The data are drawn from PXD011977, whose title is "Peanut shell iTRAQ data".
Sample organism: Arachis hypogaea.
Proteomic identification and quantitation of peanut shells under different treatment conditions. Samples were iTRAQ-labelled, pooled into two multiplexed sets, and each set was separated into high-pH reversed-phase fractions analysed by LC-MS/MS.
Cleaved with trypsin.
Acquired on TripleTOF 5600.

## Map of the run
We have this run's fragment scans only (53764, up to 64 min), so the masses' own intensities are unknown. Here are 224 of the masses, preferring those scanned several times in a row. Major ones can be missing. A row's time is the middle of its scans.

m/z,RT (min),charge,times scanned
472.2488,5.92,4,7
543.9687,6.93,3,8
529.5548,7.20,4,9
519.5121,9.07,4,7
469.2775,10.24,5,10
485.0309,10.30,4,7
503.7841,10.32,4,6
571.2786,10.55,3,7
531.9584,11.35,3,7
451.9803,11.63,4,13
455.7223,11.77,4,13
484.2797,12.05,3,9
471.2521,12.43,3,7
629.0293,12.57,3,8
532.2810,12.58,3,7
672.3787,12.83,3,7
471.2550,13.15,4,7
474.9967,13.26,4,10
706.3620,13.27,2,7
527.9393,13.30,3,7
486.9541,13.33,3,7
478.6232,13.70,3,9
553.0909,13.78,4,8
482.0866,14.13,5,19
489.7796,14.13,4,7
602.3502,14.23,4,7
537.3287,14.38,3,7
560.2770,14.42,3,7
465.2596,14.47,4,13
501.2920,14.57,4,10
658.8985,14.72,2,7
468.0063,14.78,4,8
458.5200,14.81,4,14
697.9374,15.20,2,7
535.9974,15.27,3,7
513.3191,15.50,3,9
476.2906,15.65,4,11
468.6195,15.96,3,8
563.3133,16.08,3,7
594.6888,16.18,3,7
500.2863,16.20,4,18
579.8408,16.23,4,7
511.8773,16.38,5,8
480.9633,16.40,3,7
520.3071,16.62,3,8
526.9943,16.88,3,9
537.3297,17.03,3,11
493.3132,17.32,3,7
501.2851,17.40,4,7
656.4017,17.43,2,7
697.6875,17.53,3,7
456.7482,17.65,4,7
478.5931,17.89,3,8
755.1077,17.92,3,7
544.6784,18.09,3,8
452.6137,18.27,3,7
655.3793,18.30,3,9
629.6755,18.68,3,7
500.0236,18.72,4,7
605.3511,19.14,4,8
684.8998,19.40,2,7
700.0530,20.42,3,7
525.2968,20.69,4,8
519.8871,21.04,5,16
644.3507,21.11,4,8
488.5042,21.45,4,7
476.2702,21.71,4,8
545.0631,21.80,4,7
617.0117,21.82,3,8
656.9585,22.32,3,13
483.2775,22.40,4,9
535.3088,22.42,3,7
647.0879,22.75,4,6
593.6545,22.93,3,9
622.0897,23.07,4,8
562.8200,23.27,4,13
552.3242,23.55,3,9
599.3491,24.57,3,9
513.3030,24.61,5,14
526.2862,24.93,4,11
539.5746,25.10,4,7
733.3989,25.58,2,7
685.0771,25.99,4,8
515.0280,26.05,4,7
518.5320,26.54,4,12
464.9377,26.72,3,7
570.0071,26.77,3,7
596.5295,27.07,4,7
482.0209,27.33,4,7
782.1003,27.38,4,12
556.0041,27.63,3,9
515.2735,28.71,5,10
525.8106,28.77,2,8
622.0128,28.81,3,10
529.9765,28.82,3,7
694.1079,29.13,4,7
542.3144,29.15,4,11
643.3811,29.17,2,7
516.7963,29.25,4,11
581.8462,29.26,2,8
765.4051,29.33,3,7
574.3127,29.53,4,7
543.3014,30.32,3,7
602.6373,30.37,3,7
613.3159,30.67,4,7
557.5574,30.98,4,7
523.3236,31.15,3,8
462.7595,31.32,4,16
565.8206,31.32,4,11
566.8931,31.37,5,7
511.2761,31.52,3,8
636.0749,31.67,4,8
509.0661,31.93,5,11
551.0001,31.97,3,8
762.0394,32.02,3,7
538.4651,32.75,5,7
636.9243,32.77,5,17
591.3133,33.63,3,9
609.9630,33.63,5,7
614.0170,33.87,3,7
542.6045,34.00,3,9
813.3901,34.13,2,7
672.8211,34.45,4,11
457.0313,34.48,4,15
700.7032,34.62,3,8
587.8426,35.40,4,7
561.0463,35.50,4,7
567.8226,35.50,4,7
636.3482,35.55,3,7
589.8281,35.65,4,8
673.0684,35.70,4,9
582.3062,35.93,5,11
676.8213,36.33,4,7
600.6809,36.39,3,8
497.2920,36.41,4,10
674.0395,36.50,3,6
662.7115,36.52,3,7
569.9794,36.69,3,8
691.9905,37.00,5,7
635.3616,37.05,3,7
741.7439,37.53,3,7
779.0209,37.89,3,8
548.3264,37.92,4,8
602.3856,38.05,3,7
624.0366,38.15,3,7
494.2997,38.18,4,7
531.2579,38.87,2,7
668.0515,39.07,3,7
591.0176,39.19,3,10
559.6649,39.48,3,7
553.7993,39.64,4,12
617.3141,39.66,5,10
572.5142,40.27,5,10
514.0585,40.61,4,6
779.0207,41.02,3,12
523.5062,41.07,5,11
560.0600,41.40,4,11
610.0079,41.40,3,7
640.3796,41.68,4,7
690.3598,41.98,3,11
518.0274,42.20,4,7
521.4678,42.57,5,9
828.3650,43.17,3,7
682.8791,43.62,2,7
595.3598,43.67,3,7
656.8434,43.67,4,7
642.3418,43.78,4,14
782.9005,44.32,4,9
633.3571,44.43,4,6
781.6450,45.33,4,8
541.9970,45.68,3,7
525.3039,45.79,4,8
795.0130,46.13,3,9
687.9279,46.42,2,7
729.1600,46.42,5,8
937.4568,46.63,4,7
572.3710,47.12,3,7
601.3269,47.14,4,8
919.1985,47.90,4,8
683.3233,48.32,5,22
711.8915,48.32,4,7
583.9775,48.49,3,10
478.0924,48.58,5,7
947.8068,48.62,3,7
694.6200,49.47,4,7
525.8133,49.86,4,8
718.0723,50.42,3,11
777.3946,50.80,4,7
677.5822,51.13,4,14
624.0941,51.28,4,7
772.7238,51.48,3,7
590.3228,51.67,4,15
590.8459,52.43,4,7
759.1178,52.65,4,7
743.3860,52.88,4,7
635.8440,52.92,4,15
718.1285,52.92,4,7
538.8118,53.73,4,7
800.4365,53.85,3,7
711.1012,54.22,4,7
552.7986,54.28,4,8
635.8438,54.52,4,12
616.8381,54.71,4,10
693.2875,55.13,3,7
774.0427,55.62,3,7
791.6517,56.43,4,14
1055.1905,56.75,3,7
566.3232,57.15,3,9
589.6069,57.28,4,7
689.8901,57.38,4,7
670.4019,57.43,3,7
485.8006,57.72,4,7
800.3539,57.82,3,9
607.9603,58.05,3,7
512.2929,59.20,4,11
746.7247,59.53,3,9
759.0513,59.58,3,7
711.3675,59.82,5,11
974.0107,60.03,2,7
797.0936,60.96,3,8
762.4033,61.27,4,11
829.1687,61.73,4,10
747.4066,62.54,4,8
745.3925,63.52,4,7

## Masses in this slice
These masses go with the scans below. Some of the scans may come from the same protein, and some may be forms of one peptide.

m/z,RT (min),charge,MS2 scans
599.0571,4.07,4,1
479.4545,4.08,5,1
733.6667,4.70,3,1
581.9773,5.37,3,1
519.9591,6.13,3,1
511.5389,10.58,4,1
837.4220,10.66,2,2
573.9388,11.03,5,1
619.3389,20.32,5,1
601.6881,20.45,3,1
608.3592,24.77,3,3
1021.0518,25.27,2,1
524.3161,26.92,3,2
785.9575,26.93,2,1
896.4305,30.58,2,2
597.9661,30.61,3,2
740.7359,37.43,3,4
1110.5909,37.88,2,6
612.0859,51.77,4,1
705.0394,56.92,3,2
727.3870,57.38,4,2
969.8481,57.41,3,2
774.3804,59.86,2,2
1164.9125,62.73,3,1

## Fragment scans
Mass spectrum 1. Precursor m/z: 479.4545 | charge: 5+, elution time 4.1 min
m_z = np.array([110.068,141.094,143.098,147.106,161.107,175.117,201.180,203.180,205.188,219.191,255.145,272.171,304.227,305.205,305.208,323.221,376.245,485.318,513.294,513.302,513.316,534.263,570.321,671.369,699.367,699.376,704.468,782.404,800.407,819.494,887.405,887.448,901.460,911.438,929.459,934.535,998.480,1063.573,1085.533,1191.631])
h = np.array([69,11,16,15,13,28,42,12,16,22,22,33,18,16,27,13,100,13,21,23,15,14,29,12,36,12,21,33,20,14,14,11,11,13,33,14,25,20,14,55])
Putative peptide: (+304.21)-AHGETESSVGAEDDK(+304.21)PR
Reliability: almost certain, 99%
From: TPX2 C-terminal domain-containing protein (Ahy_A06g030441, A0A445CW71)
Peak annotations:
175.12	y1
255.15	y2-NH3
272.17	y2
305.21	cleaved tag
376.25	b1
485.32	a2
513.30	b2
570.32	b3
671.37	a4
699.38	b4
704.47	y3
782.40	b5-H2O
800.41	b5
819.49	y4
901.46	a6
911.44	b6-H2O
929.46	b6
934.54	y5
998.48	b7-H2O
1063.57	y6
1085.53	b8-H2O
1191.63	y8

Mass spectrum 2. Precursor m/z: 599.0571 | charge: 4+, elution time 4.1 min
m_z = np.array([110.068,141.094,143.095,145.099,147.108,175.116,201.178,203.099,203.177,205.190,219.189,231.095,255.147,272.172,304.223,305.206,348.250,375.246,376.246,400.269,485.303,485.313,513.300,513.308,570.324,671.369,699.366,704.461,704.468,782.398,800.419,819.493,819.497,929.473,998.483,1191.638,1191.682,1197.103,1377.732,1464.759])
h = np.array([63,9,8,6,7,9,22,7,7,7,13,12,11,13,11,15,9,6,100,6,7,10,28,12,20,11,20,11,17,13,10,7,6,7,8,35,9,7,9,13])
Same neutral mass as scan 1, at another charge and at about the same time. The peaks in common include that scan's b4, b5, b6, y1, y2, y3, y4 and y8.
Putative peptide: (+304.21)-AHGETESSVGAEDDK(+304.21)PR
Reliability: almost certain, 99%
From: TPX2 C-terminal domain-containing protein (Ahy_A06g030441, A0A445CW71)
Peak annotations:
175.12	y1
231.10	int. ET
255.15	y2-NH3
272.17	y2
348.25	a1
376.25	b1
485.31	a2
513.31	b2
570.32	b3
699.37	b4
704.47	y3
782.40	b5-H2O
800.42	b5
819.50	y4
929.47	b6
998.48	b7-H2O
1191.64	y8
1197.10	precursor 2+
1377.73	y10
1464.76	y11

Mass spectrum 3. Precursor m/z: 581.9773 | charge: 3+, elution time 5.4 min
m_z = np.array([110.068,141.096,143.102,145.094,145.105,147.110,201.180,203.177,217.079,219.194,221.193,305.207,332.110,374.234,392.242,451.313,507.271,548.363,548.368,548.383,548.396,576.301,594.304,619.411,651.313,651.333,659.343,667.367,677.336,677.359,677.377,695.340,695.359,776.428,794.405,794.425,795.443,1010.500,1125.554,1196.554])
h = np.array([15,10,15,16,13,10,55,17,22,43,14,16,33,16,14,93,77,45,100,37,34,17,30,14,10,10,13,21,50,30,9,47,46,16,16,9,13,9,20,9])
Putative peptide: (+304.21)-SDSTVTDDAPK(+304.21)
Reliability: almost certain, 99%
From: SAP domain-containing protein (Ahy_B10g102140, A0A444X191)
Peak annotations:
332.11	int. TDD
392.24	b1
451.31	y1
507.27	b2
548.37	y2
576.30	precursor-NH3 3+
594.30	b3
619.41	y3
677.34	b4-H2O
695.36	b4
794.43	b5
1010.50	b7
1196.55	b9

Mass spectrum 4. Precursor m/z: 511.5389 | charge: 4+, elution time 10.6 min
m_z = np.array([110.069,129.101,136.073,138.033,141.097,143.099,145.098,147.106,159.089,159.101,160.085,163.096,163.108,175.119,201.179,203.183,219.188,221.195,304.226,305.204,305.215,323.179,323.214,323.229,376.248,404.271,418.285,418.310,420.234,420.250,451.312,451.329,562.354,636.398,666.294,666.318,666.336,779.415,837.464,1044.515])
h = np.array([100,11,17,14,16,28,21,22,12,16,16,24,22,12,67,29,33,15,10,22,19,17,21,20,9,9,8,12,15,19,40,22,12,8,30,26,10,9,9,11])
Putative peptide: (+304.21)-DMDIHQIAVHQK(+304.21)
Reliability: highly likely, 90%
From: C2H2-type domain-containing protein (Ahy_A07g031622, A0A445C4J5)
Peak annotations:
110.07	imm. H
305.22	cleaved tag
420.23	b1
451.31	y1
562.35	y2-NH3
666.32	b3
1044.52	b6

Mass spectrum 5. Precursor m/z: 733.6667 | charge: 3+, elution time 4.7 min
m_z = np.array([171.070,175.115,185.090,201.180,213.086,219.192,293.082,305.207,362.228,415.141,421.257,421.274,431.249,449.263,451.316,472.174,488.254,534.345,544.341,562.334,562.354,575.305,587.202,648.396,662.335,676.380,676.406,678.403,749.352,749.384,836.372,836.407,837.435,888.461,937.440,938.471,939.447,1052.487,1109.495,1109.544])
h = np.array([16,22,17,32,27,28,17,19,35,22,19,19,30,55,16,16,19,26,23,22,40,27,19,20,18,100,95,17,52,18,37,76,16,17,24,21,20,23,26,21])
Putative peptide: (+304.21)-GSINPDSDGNTSSSSQQGR with an M+1 precursor
Reliability: about even, 60%
Next best: (+304.21)-GSINPDSDGN(+0.98)TSSSSQQGR (about even, 40%)
A deamidated peptide is hard to tell from a heavier isotope of the unmodified one.
From: TPX2 C-terminal domain-containing protein (Ahy_A06g030441, A0A445CW71)
Peak annotations, assuming the first:
175.12	y1
185.09	int. PD-CO
213.09	int. PD
362.23	b1
415.14	int. PDSD
421.27	a2
431.25	b2-H2O
449.26	b2
488.25	y4
534.35	a3
544.34	b3-H2O
562.35	b3
648.40	a4
676.41	b4
749.35	y7
836.37	y8
888.46	b6
937.44	y9

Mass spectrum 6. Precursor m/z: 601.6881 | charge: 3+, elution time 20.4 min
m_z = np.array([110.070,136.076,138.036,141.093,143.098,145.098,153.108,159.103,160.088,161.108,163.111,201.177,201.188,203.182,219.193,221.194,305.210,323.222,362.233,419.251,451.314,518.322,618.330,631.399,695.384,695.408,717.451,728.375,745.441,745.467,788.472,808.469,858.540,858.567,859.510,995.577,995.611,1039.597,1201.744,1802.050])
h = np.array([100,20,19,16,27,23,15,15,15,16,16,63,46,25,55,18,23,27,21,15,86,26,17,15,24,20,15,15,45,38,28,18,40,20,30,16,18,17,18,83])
Putative peptide: (+304.21)-GGVLNIHIDEK(+304.21)
Reliability: almost certain, 99%
From: Isomerase (Ahy_A02g006096, A0A445E971)
Peak annotations:
110.07	imm. H
305.21	cleaved tag
362.23	b1
419.25	b2
451.31	y1
518.32	b3
631.40	b4
695.38	y3
717.45	a5
745.44	b5
808.47	y4
858.54	b6
995.58	b7

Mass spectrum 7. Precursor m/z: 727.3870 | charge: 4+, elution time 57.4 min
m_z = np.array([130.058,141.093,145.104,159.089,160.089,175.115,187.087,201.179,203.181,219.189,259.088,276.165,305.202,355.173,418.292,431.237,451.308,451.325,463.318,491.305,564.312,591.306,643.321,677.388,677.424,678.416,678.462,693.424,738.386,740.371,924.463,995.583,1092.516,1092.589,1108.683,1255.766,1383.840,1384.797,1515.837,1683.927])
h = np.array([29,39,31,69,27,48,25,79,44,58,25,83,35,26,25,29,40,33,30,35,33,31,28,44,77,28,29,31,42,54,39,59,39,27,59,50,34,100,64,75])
Putative peptide: (+304.21)-K(+304.21)EELFEMVSIPAWFTVDTR
Reliability: almost certain, 99%
From: WD repeat-containing protein (Ahy_A06g027464, A0A445CNR9)
Peak annotations:
276.17	y2
431.24	int. MVSI
591.31	y5
738.39	y6
924.46	y7
995.58	b3
1108.68	b4
1255.77	b5
1384.80	b6
1515.84	b7
1683.93	b9-H2O

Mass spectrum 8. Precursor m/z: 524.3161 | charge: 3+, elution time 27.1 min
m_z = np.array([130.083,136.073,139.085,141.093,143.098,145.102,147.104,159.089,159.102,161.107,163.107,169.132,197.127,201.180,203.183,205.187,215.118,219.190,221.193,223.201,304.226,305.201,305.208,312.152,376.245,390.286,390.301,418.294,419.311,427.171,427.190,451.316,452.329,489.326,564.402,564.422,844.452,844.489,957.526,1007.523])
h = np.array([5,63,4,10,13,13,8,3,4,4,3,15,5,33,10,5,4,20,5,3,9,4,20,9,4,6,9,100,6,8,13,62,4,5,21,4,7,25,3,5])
Putative peptide: (+304.21)-LPVDDYLK(+304.21)
Reliability: almost certain, 99%
From: Maf-like protein (Ahy_A03g010149, A0A445DLB3)
Peak annotations:
136.07	imm. Y
169.13	int. PV-CO
197.13	int. PV
312.15	int. PVD
390.30	a1
418.29	b1
451.32	y1
564.40	y2
957.53	y5
1007.52	b6

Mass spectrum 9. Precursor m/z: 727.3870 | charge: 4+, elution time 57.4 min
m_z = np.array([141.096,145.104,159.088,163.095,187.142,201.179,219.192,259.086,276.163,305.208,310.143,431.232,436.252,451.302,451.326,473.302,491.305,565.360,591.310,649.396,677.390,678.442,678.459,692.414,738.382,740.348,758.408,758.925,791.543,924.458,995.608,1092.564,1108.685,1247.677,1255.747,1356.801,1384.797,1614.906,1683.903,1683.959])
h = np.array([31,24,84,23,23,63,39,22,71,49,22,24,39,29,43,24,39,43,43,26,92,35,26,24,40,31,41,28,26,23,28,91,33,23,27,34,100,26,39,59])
Same precursor as scan 7 and at about the same time. The peaks in common include that scan's b4, b5, b6, y2, y5, y6 and y7.
Putative peptide: (+304.21)-K(+304.21)EELFEMVSIPAWFTVDTR
Reliability: almost certain, 99%
From: WD repeat-containing protein (Ahy_A06g027464, A0A445CNR9)
Peak annotations:
276.16	y2
431.23	int. MVSI
591.31	y5
738.38	y6
758.41	b7 2+
924.46	y7
995.61	b3
1092.56	y9
1108.69	b4
1255.75	b5
1356.80	a6
1384.80	b6
1614.91	b8
1683.90	b9-H2O

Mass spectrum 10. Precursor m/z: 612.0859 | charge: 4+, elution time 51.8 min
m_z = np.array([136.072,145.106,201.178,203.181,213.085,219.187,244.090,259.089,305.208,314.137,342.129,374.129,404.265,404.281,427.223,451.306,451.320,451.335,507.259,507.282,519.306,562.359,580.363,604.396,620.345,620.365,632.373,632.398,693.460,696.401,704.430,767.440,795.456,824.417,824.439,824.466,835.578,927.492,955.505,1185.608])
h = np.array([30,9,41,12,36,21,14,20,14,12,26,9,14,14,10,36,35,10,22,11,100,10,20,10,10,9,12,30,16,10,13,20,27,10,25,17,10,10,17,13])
Putative peptide: (+304.21)-VDIYFNEIPNEIIEK(+304.21) with an M+1 precursor
Reliability: more likely than not, 65%
Next best: (+304.21)-VDIYFNEIPN(+0.98)EIIEK(+304.21) (less likely, 30%)
A deamidated peptide is hard to tell from a heavier isotope of the unmodified one.
From: Maf-like protein (Ahy_A03g010149, A0A445DLB3)
Peak annotations, assuming the first:
404.28	b1
451.32	y1
519.31	b2
562.36	y2-H2O
580.36	y2
604.40	a3
632.40	b3
795.46	b4
1185.61	b7

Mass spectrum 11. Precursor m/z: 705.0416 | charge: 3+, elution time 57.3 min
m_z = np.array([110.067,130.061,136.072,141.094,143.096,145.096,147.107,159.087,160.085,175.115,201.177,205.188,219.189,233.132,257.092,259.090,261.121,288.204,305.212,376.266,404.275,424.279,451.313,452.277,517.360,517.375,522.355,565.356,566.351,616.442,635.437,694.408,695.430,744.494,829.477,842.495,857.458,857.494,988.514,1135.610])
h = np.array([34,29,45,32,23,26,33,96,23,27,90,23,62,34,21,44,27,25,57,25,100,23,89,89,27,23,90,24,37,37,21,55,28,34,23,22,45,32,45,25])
Putative peptide: (+304.21)-FIEYMWPYLDK(+304.21)
Reliability: almost certain, 99%
From: Synaptotagmin (Ahy_A03g016421, A0A445E374)
Peak annotations:
305.21	cleaved tag
424.28	a1
451.31	y1
452.28	b1
565.36	b2
566.35	y2
694.41	b3
829.48	a4
842.50	y4
857.46	b4
988.51	b5

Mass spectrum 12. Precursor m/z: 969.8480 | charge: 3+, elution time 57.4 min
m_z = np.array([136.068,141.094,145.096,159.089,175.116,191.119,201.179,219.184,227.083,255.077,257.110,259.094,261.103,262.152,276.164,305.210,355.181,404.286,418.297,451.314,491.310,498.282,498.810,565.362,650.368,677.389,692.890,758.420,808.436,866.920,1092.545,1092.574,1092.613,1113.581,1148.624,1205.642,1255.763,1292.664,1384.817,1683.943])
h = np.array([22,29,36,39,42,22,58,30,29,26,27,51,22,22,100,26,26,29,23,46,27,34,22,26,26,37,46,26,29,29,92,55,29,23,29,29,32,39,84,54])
Putative peptide: (+304.21)-K(+304.21)EELFEMVSIPAWFTVDTR with an M+1 precursor
Reliability: highly likely, 90%
From: WD repeat-containing protein (Ahy_A06g027464, A0A445CNR9)
Peak annotations:
159.09	imm. W
175.12	y1
276.16	y2
305.21	cleaved tag
692.89	b6 2+
758.42	b7 2+
1092.55	y9
1205.64	y10
1255.76	b5
1292.66	y11
1384.82	b6
1683.94	b9-H2O

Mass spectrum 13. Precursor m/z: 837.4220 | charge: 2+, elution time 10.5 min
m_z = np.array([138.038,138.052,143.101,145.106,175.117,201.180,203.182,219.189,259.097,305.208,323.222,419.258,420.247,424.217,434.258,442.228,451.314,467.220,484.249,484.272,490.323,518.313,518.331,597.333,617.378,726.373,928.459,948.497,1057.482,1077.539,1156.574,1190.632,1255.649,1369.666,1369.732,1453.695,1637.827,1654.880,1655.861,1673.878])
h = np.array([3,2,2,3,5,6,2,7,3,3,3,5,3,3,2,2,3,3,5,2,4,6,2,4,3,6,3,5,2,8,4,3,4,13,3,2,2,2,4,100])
Putative peptide: (+304.21)-NVVESDELPPDR
Reliability: almost certain, 99%
From: 4-alpha-glucanotransferase (Ahy_B06g083622, A0A444YQ95)
Peak annotations:
175.12	y1
419.26	b1
467.22	y4-NH3
484.25	y4
490.32	a2
518.33	b2
597.33	y5
726.37	y6
948.50	b6
1057.48	y9
1077.54	b7
1190.63	b8
1673.88	precursor

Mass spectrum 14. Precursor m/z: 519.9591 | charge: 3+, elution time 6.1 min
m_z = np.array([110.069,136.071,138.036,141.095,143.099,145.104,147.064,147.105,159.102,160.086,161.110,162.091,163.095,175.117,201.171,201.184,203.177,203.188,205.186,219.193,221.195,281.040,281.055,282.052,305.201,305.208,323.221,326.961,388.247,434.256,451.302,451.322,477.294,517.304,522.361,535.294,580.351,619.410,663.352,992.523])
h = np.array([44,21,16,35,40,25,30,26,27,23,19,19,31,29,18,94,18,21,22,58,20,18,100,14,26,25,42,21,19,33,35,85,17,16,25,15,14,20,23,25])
Putative peptide: (+304.21)-ETQEAEIK(+304.21) with an M+2 precursor
Reliability: less likely, 30%
Next best: other (more likely than not, 70%)
From: TPX2 C-terminal domain-containing protein (Ahy_A06g030441, A0A445CW71), if the peptide is right
Peak annotations:
434.26	b1
451.32	y1
535.29	b2
663.35	b3

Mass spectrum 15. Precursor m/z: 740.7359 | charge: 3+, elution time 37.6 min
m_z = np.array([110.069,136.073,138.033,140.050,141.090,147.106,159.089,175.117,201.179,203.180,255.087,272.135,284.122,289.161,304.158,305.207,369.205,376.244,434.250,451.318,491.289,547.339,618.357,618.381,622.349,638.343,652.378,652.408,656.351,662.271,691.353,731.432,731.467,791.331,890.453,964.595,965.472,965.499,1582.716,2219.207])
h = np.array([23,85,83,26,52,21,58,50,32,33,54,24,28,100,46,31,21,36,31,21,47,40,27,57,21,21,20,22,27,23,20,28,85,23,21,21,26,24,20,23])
Putative peptide: (+304.21)-ELALPEGIQSGQEIEFR
Reliability: highly likely, 90%
From: 4-alpha-glucanotransferase (Ahy_B06g083622, A0A444YQ95)
Peak annotations:
175.12	y1
434.25	b1
547.34	b2
618.38	b3
731.47	b4
965.47	y8

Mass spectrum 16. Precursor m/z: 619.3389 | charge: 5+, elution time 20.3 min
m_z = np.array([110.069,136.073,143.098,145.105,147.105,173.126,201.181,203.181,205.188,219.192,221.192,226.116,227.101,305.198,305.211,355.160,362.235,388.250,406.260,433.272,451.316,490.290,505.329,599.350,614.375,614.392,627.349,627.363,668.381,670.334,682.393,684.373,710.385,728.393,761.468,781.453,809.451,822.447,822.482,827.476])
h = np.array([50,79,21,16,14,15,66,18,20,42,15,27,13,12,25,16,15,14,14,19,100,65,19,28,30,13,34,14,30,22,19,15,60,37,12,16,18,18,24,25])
Putative peptide: (+304.21)-GAGHTVPEYK(+304.21)PQESLEFYK(+304.21)
Reliability: highly likely, 90%
From: Carboxypeptidase (Ahy_B09g095411, A0A444XDS2)
Peak annotations:
110.07	imm. H
136.07	imm. Y
226.12	int. PQ
227.10	int. PE
305.21	cleaved tag
355.16	int. PQE
362.24	b1
433.27	b2
451.32	y1
490.29	b3
599.35	a4
614.38	y2
627.35	b4
710.39	b5-H2O
728.39	b5
809.45	b6-H2O
827.48	b6

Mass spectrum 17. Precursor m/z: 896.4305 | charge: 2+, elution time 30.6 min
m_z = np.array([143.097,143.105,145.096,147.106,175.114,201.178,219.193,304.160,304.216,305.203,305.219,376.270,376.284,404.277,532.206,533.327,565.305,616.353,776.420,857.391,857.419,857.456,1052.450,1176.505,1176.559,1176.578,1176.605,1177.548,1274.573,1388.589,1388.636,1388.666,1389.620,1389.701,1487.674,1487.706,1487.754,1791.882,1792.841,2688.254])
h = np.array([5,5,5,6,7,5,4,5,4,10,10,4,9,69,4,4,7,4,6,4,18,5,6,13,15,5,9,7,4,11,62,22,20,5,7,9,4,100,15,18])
Putative peptide: (+304.21)-VPDGFDYELYNR
Reliability: highly likely, 90%
From: UDP-arabinopyranose mutase (Ahy_A04g017468, A0A445DB36)
Peak annotations:
175.11	y1
376.28	a1
404.28	b1
565.31	y4
616.35	b3
857.42	y6
1176.51	y9
1388.59	y11

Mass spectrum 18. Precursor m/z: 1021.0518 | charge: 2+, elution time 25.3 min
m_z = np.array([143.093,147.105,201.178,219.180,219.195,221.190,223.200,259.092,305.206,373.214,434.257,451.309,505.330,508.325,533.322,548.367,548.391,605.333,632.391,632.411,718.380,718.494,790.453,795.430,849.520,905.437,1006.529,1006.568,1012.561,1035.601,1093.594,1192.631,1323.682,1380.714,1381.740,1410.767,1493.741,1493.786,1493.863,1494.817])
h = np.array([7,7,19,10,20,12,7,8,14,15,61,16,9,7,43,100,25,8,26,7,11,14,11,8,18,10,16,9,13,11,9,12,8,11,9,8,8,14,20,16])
Putative peptide: (+304.21)-EVVGTTDSVMGLPK(+304.21)
Reliability: almost certain, 99%
From: Maf-like protein (Ahy_A03g010149, A0A445DLB3)
Peak annotations:
434.26	b1
505.33	a2
533.32	b2
548.37	y2
632.39	b3
790.45	b5
849.52	y5
1006.53	b7
1012.56	precursor-NH3 2+
1035.60	y7
1192.63	b9
1323.68	b10
1380.71	b11
1493.79	b12

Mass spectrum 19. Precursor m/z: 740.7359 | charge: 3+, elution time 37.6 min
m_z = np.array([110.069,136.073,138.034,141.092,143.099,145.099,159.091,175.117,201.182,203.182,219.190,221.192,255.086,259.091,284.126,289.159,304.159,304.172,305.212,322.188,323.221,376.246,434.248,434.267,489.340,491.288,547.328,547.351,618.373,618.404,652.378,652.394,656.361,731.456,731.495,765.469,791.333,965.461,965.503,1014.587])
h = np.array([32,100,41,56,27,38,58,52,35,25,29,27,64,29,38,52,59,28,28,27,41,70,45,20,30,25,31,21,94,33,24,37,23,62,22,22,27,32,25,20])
The same precursor as scan 15 and at about the same time. Recurring here: that scan's b1, b2, b3, b4, y1 and y8.
Putative peptide: (+304.21)-ELALPEGIQSGQEIEFR
Reliability: highly likely, 90%
From: 4-alpha-glucanotransferase (Ahy_B06g083622, A0A444YQ95)
Peak annotations:
175.12	y1
305.21	cleaved tag
322.19	y2
434.25	b1
547.33	b2
618.37	b3
731.46	b4
965.46	y8
1014.59	b7

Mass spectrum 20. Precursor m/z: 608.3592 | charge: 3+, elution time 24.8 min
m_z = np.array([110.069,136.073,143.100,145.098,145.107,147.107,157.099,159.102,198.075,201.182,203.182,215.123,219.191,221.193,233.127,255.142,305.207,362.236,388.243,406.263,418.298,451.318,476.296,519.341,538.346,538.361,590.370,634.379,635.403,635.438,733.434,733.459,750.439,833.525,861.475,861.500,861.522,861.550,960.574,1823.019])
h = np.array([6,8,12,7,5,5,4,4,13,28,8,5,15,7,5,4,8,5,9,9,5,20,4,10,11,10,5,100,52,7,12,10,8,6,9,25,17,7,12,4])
Putative peptide: (+304.21)-TLDVQVLDPSK(+304.21)
Reliability: almost certain, 99%
From: Synaptotagmin (Ahy_A03g016421, A0A445E374)
Peak annotations:
406.26	b1
451.32	y1
519.34	b2
538.35	y2
634.38	b3
635.40	y3
733.43	b4
750.44	y4
861.50	b5
960.57	b6

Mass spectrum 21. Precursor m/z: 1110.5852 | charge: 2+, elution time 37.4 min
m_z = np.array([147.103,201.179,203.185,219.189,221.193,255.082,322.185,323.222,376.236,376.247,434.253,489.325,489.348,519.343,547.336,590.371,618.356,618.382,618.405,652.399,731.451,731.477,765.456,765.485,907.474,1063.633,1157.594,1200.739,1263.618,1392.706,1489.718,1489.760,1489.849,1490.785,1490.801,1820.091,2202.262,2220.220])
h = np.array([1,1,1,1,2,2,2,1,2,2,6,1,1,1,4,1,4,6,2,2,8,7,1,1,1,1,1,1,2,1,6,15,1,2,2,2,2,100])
Same neutral mass as scan 15, in a different charge state and at about the same time. The peaks in common include scan 15's b1, b2 and b4.
Putative peptide: (+304.21)-ELALPEGIQSGQEIEFR
Reliability: highly likely, 90%
From: 4-alpha-glucanotransferase (Ahy_B06g083622, A0A444YQ95)
Peak annotations:
322.19	y2
434.25	b1
519.34	a2
547.34	b2
731.45	b4
1263.62	y11
1489.72	y13

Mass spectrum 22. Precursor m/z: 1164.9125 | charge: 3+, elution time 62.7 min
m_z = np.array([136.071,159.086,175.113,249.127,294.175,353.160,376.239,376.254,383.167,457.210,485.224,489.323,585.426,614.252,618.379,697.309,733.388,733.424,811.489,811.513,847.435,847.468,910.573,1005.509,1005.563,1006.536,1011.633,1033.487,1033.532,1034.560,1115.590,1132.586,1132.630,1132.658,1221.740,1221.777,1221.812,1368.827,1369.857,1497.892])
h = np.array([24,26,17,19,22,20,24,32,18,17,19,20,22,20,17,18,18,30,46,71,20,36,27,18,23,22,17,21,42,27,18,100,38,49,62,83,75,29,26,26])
Putative peptide: (+304.21)-AIEDNWVPSWN(+0.98)ETFEFPLTVPELALLR with an M+1 precursor
Reliability: more likely than not, 80%
Next best: other (less likely, 20%)
From: a variant or close relative of Phosphoinositide phospholipase C (Ahy_B10g102637, A0A444X231), if the peptide is right
Peak annotations:
376.25	b1
618.38	b3
811.51	y7
847.44	b5
910.57	y8
1011.63	y9
1033.53	b6
1115.59	b7-NH3
1132.59	b7
1221.74	y11
1368.83	y12
1497.89	y13

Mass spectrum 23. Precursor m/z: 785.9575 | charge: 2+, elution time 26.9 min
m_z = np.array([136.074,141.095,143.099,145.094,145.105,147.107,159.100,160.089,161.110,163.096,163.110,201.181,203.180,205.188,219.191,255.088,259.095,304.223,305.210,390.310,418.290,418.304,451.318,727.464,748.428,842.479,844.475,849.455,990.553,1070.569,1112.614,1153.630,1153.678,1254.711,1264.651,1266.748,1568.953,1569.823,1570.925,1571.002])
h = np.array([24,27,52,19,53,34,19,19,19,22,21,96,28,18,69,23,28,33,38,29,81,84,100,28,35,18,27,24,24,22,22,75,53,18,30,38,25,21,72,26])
Putative peptide: (+304.21)-LPVDDYLK(+304.21)
Reliability: highly likely, 95%
From: Maf-like protein (Ahy_A03g010149, A0A445DLB3)
Peak annotations:
136.07	imm. Y
305.21	cleaved tag
418.29	b1
451.32	y1
727.46	y3
842.48	y4
844.48	b5
1153.63	y7
1570.93	precursor

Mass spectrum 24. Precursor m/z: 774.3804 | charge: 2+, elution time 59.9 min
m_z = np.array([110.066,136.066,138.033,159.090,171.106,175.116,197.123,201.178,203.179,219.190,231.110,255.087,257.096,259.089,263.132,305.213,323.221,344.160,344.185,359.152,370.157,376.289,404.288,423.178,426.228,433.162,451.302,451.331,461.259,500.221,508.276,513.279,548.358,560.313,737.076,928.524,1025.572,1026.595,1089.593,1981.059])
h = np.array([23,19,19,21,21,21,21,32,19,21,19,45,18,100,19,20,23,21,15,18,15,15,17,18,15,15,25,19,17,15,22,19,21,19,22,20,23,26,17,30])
Putative peptide: no reliable match

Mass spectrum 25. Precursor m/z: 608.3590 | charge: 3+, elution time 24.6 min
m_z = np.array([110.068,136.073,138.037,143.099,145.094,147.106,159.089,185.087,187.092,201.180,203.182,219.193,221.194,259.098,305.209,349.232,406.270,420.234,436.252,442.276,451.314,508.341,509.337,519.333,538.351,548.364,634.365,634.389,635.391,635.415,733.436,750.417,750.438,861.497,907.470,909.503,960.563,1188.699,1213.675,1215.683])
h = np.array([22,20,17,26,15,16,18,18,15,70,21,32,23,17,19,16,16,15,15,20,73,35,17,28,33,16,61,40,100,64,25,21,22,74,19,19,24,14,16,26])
The same precursor as scan 20 and at about the same time. The peaks in common include that scan's b3, b4, b5, b6, y1, y2, y3 and y4.
Putative peptide: (+304.21)-TLDVQVLDPSK(+304.21)
Reliability: almost certain, 99%
From: Synaptotagmin (Ahy_A03g016421, A0A445E374)
Peak annotations:
451.31	y1
538.35	y2
634.37	b3
635.39	y3
733.44	b4
750.44	y4
861.50	b5
960.56	b6
1188.70	b8

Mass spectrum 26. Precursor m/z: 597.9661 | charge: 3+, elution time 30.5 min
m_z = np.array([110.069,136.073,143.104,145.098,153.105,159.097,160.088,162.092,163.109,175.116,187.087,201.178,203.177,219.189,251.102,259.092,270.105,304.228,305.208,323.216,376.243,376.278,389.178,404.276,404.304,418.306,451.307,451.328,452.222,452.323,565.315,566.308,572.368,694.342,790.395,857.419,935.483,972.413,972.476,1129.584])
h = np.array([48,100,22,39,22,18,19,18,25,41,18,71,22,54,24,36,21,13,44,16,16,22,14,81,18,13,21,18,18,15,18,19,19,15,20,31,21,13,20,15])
Same neutral mass as scan 17, at another charge and at about the same time. Shared peaks include that scan's b1, y1, y4 and y6.
Putative peptide: (+304.21)-VPDGFDYELYNR
Reliability: almost certain, 99%
From: UDP-arabinopyranose mutase (Ahy_A04g017468, A0A445DB36)
Peak annotations:
136.07	imm. Y
175.12	y1
270.11	int. PDG
305.21	cleaved tag
376.28	a1
404.28	b1
452.22	y3
565.32	y4
694.34	y5
857.42	y6
935.48	b6

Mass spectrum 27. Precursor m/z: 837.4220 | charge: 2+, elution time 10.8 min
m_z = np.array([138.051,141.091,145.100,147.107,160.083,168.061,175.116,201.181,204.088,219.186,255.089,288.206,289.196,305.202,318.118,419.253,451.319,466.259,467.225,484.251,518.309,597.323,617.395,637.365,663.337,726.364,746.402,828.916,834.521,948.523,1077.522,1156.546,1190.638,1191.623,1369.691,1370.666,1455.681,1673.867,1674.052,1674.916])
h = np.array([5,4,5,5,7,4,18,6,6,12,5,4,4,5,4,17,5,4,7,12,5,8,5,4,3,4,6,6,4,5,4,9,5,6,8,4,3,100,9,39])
Same precursor as scan 13 and at about the same time. Shared peaks include that scan's b1, b7, b8, y1, y4 and y6.
Putative peptide: (+304.21)-NVVESDELPPDR
Reliability: almost certain, 99%
From: 4-alpha-glucanotransferase (Ahy_B06g083622, A0A444YQ95)
Peak annotations:
175.12	y1
419.25	b1
467.23	y4-NH3
484.25	y4
617.40	b3
726.36	y6
828.92	precursor-NH3 2+
1077.52	b7
1156.55	y10
1190.64	b8
1673.87	precursor

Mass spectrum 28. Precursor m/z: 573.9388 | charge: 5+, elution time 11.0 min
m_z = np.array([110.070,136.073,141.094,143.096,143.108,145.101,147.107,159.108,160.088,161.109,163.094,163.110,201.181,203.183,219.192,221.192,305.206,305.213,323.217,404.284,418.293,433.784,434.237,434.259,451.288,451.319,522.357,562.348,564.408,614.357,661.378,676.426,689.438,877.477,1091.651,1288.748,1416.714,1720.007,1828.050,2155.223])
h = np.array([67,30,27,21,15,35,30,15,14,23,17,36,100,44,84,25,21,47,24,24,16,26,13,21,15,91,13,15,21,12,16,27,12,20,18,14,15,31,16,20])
Putative peptide: (+304.21)-EK(+304.21)PSSK(+304.21)EEAQQFLK(+304.21)
Reliability: highly likely, 85%
Next best: other (less likely, 15%)
From: Maf-like protein (Ahy_A03g010149, A0A445DLB3)
Peak annotations:
305.21	cleaved tag
433.78	b2 2+
434.26	b1
451.32	y1
564.41	y2
1828.05	b8
2155.22	b11

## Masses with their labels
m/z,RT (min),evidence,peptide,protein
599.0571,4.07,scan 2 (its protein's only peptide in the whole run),(+304.21)-AHGETESSVGAEDDK(+304.21)PR,TPX2 C-terminal domain-containing protein (A0A445CW71) (rests on one peptide)
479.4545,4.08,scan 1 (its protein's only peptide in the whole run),(+304.21)-AHGETESSVGAEDDK(+304.21)PR,TPX2 C-terminal domain-containing protein (A0A445CW71) (rests on one peptide)
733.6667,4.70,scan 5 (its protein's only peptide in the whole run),(+304.21)-GSINPDSDGNTSSSSQQGR with an M+1 precursor (uncertain),TPX2 C-terminal domain-containing protein (A0A445CW71) (rests on one peptide)
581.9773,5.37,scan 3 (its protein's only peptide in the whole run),(+304.21)-SDSTVTDDAPK(+304.21),SAP domain-containing protein (A0A444X191) (rests on one peptide)
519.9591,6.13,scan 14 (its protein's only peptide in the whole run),(+304.21)-ETQEAEIK(+304.21) with an M+2 precursor (only a guess),"TPX2 C-terminal domain-containing protein (A0A445CW71), if the peptide is right (rests on one peptide)"
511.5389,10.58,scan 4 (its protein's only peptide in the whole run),(+304.21)-DMDIHQIAVHQK(+304.21),C2H2-type domain-containing protein (A0A445C4J5) (rests on one peptide)
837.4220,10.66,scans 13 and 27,(+304.21)-NVVESDELPPDR,4-alpha-glucanotransferase (A0A444YQ95)
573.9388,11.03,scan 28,(+304.21)-EK(+304.21)PSSK(+304.21)EEAQQFLK(+304.21),Maf-like protein (A0A445DLB3)
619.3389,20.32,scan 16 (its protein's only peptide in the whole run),(+304.21)-GAGHTVPEYK(+304.21)PQESLEFYK(+304.21),Carboxypeptidase (A0A444XDS2) (rests on one peptide)
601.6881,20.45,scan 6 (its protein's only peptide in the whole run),(+304.21)-GGVLNIHIDEK(+304.21),Isomerase (A0A445E971) (rests on one peptide)
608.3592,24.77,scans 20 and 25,(+304.21)-TLDVQVLDPSK(+304.21),Synaptotagmin (A0A445E374)
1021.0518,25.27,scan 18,(+304.21)-EVVGTTDSVMGLPK(+304.21),Maf-like protein (A0A445DLB3)
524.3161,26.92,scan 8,(+304.21)-LPVDDYLK(+304.21),Maf-like protein (A0A445DLB3)
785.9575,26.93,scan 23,(+304.21)-LPVDDYLK(+304.21),Maf-like protein (A0A445DLB3)
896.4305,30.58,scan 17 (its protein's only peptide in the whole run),(+304.21)-VPDGFDYELYNR,UDP-arabinopyranose mutase (A0A445DB36) (rests on one peptide)
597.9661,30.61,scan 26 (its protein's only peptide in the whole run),(+304.21)-VPDGFDYELYNR,UDP-arabinopyranose mutase (A0A445DB36) (rests on one peptide)
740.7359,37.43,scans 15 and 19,(+304.21)-ELALPEGIQSGQEIEFR,4-alpha-glucanotransferase (A0A444YQ95)
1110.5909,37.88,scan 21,(+304.21)-ELALPEGIQSGQEIEFR,4-alpha-glucanotransferase (A0A444YQ95)
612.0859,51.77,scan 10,(+304.21)-VDIYFNEIPNEIIEK(+304.21) with an M+1 precursor (uncertain),Maf-like protein (A0A445DLB3)
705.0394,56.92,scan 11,(+304.21)-FIEYMWPYLDK(+304.21),Synaptotagmin (A0A445E374)
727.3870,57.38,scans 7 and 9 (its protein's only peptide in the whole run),(+304.21)-K(+304.21)EELFEMVSIPAWFTVDTR,WD repeat-containing protein (A0A445CNR9) (rests on one peptide)
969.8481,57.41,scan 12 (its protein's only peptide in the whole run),(+304.21)-K(+304.21)EELFEMVSIPAWFTVDTR with an M+1 precursor,WD repeat-containing protein (A0A445CNR9) (rests on one peptide)
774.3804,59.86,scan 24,unknown,-
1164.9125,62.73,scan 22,(+304.21)-AIEDNWVPSWN(+0.98)ETFEFPLTVPELALLR with an M+1 precursor (uncertain),"a variant or close relative of Phosphoinositide phospholipase C (A0A444X231), if the peptide is right"

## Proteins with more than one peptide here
- Scans 1, 2 and 5: 2 peptides of TPX2 C-terminal domain-containing protein (Ahy_A06g030441, A0A445CW71). These scans cover residues 194-210 and 328-346 of its 483 residues. Scan 14 may belong here too.
- Scans 8, 10, 18, 23 and 28: 4 peptides of Maf-like protein (Ahy_A03g010149, A0A445DLB3). These scans cover residues 66-73, 95-108, 138-152 and 179-192 of its 203 residues.
- Scans 11, 20 and 25: 2 peptides of Synaptotagmin (Ahy_A03g016421, A0A445E374). These scans cover residues 77-87 and 243-253 of its 537 residues.
- Scans 13, 15, 19, 21 and 27: 2 peptides of 4-alpha-glucanotransferase (Ahy_B06g083622, A0A444YQ95). These scans cover residues 95-111 and 810-821 of its 942 residues.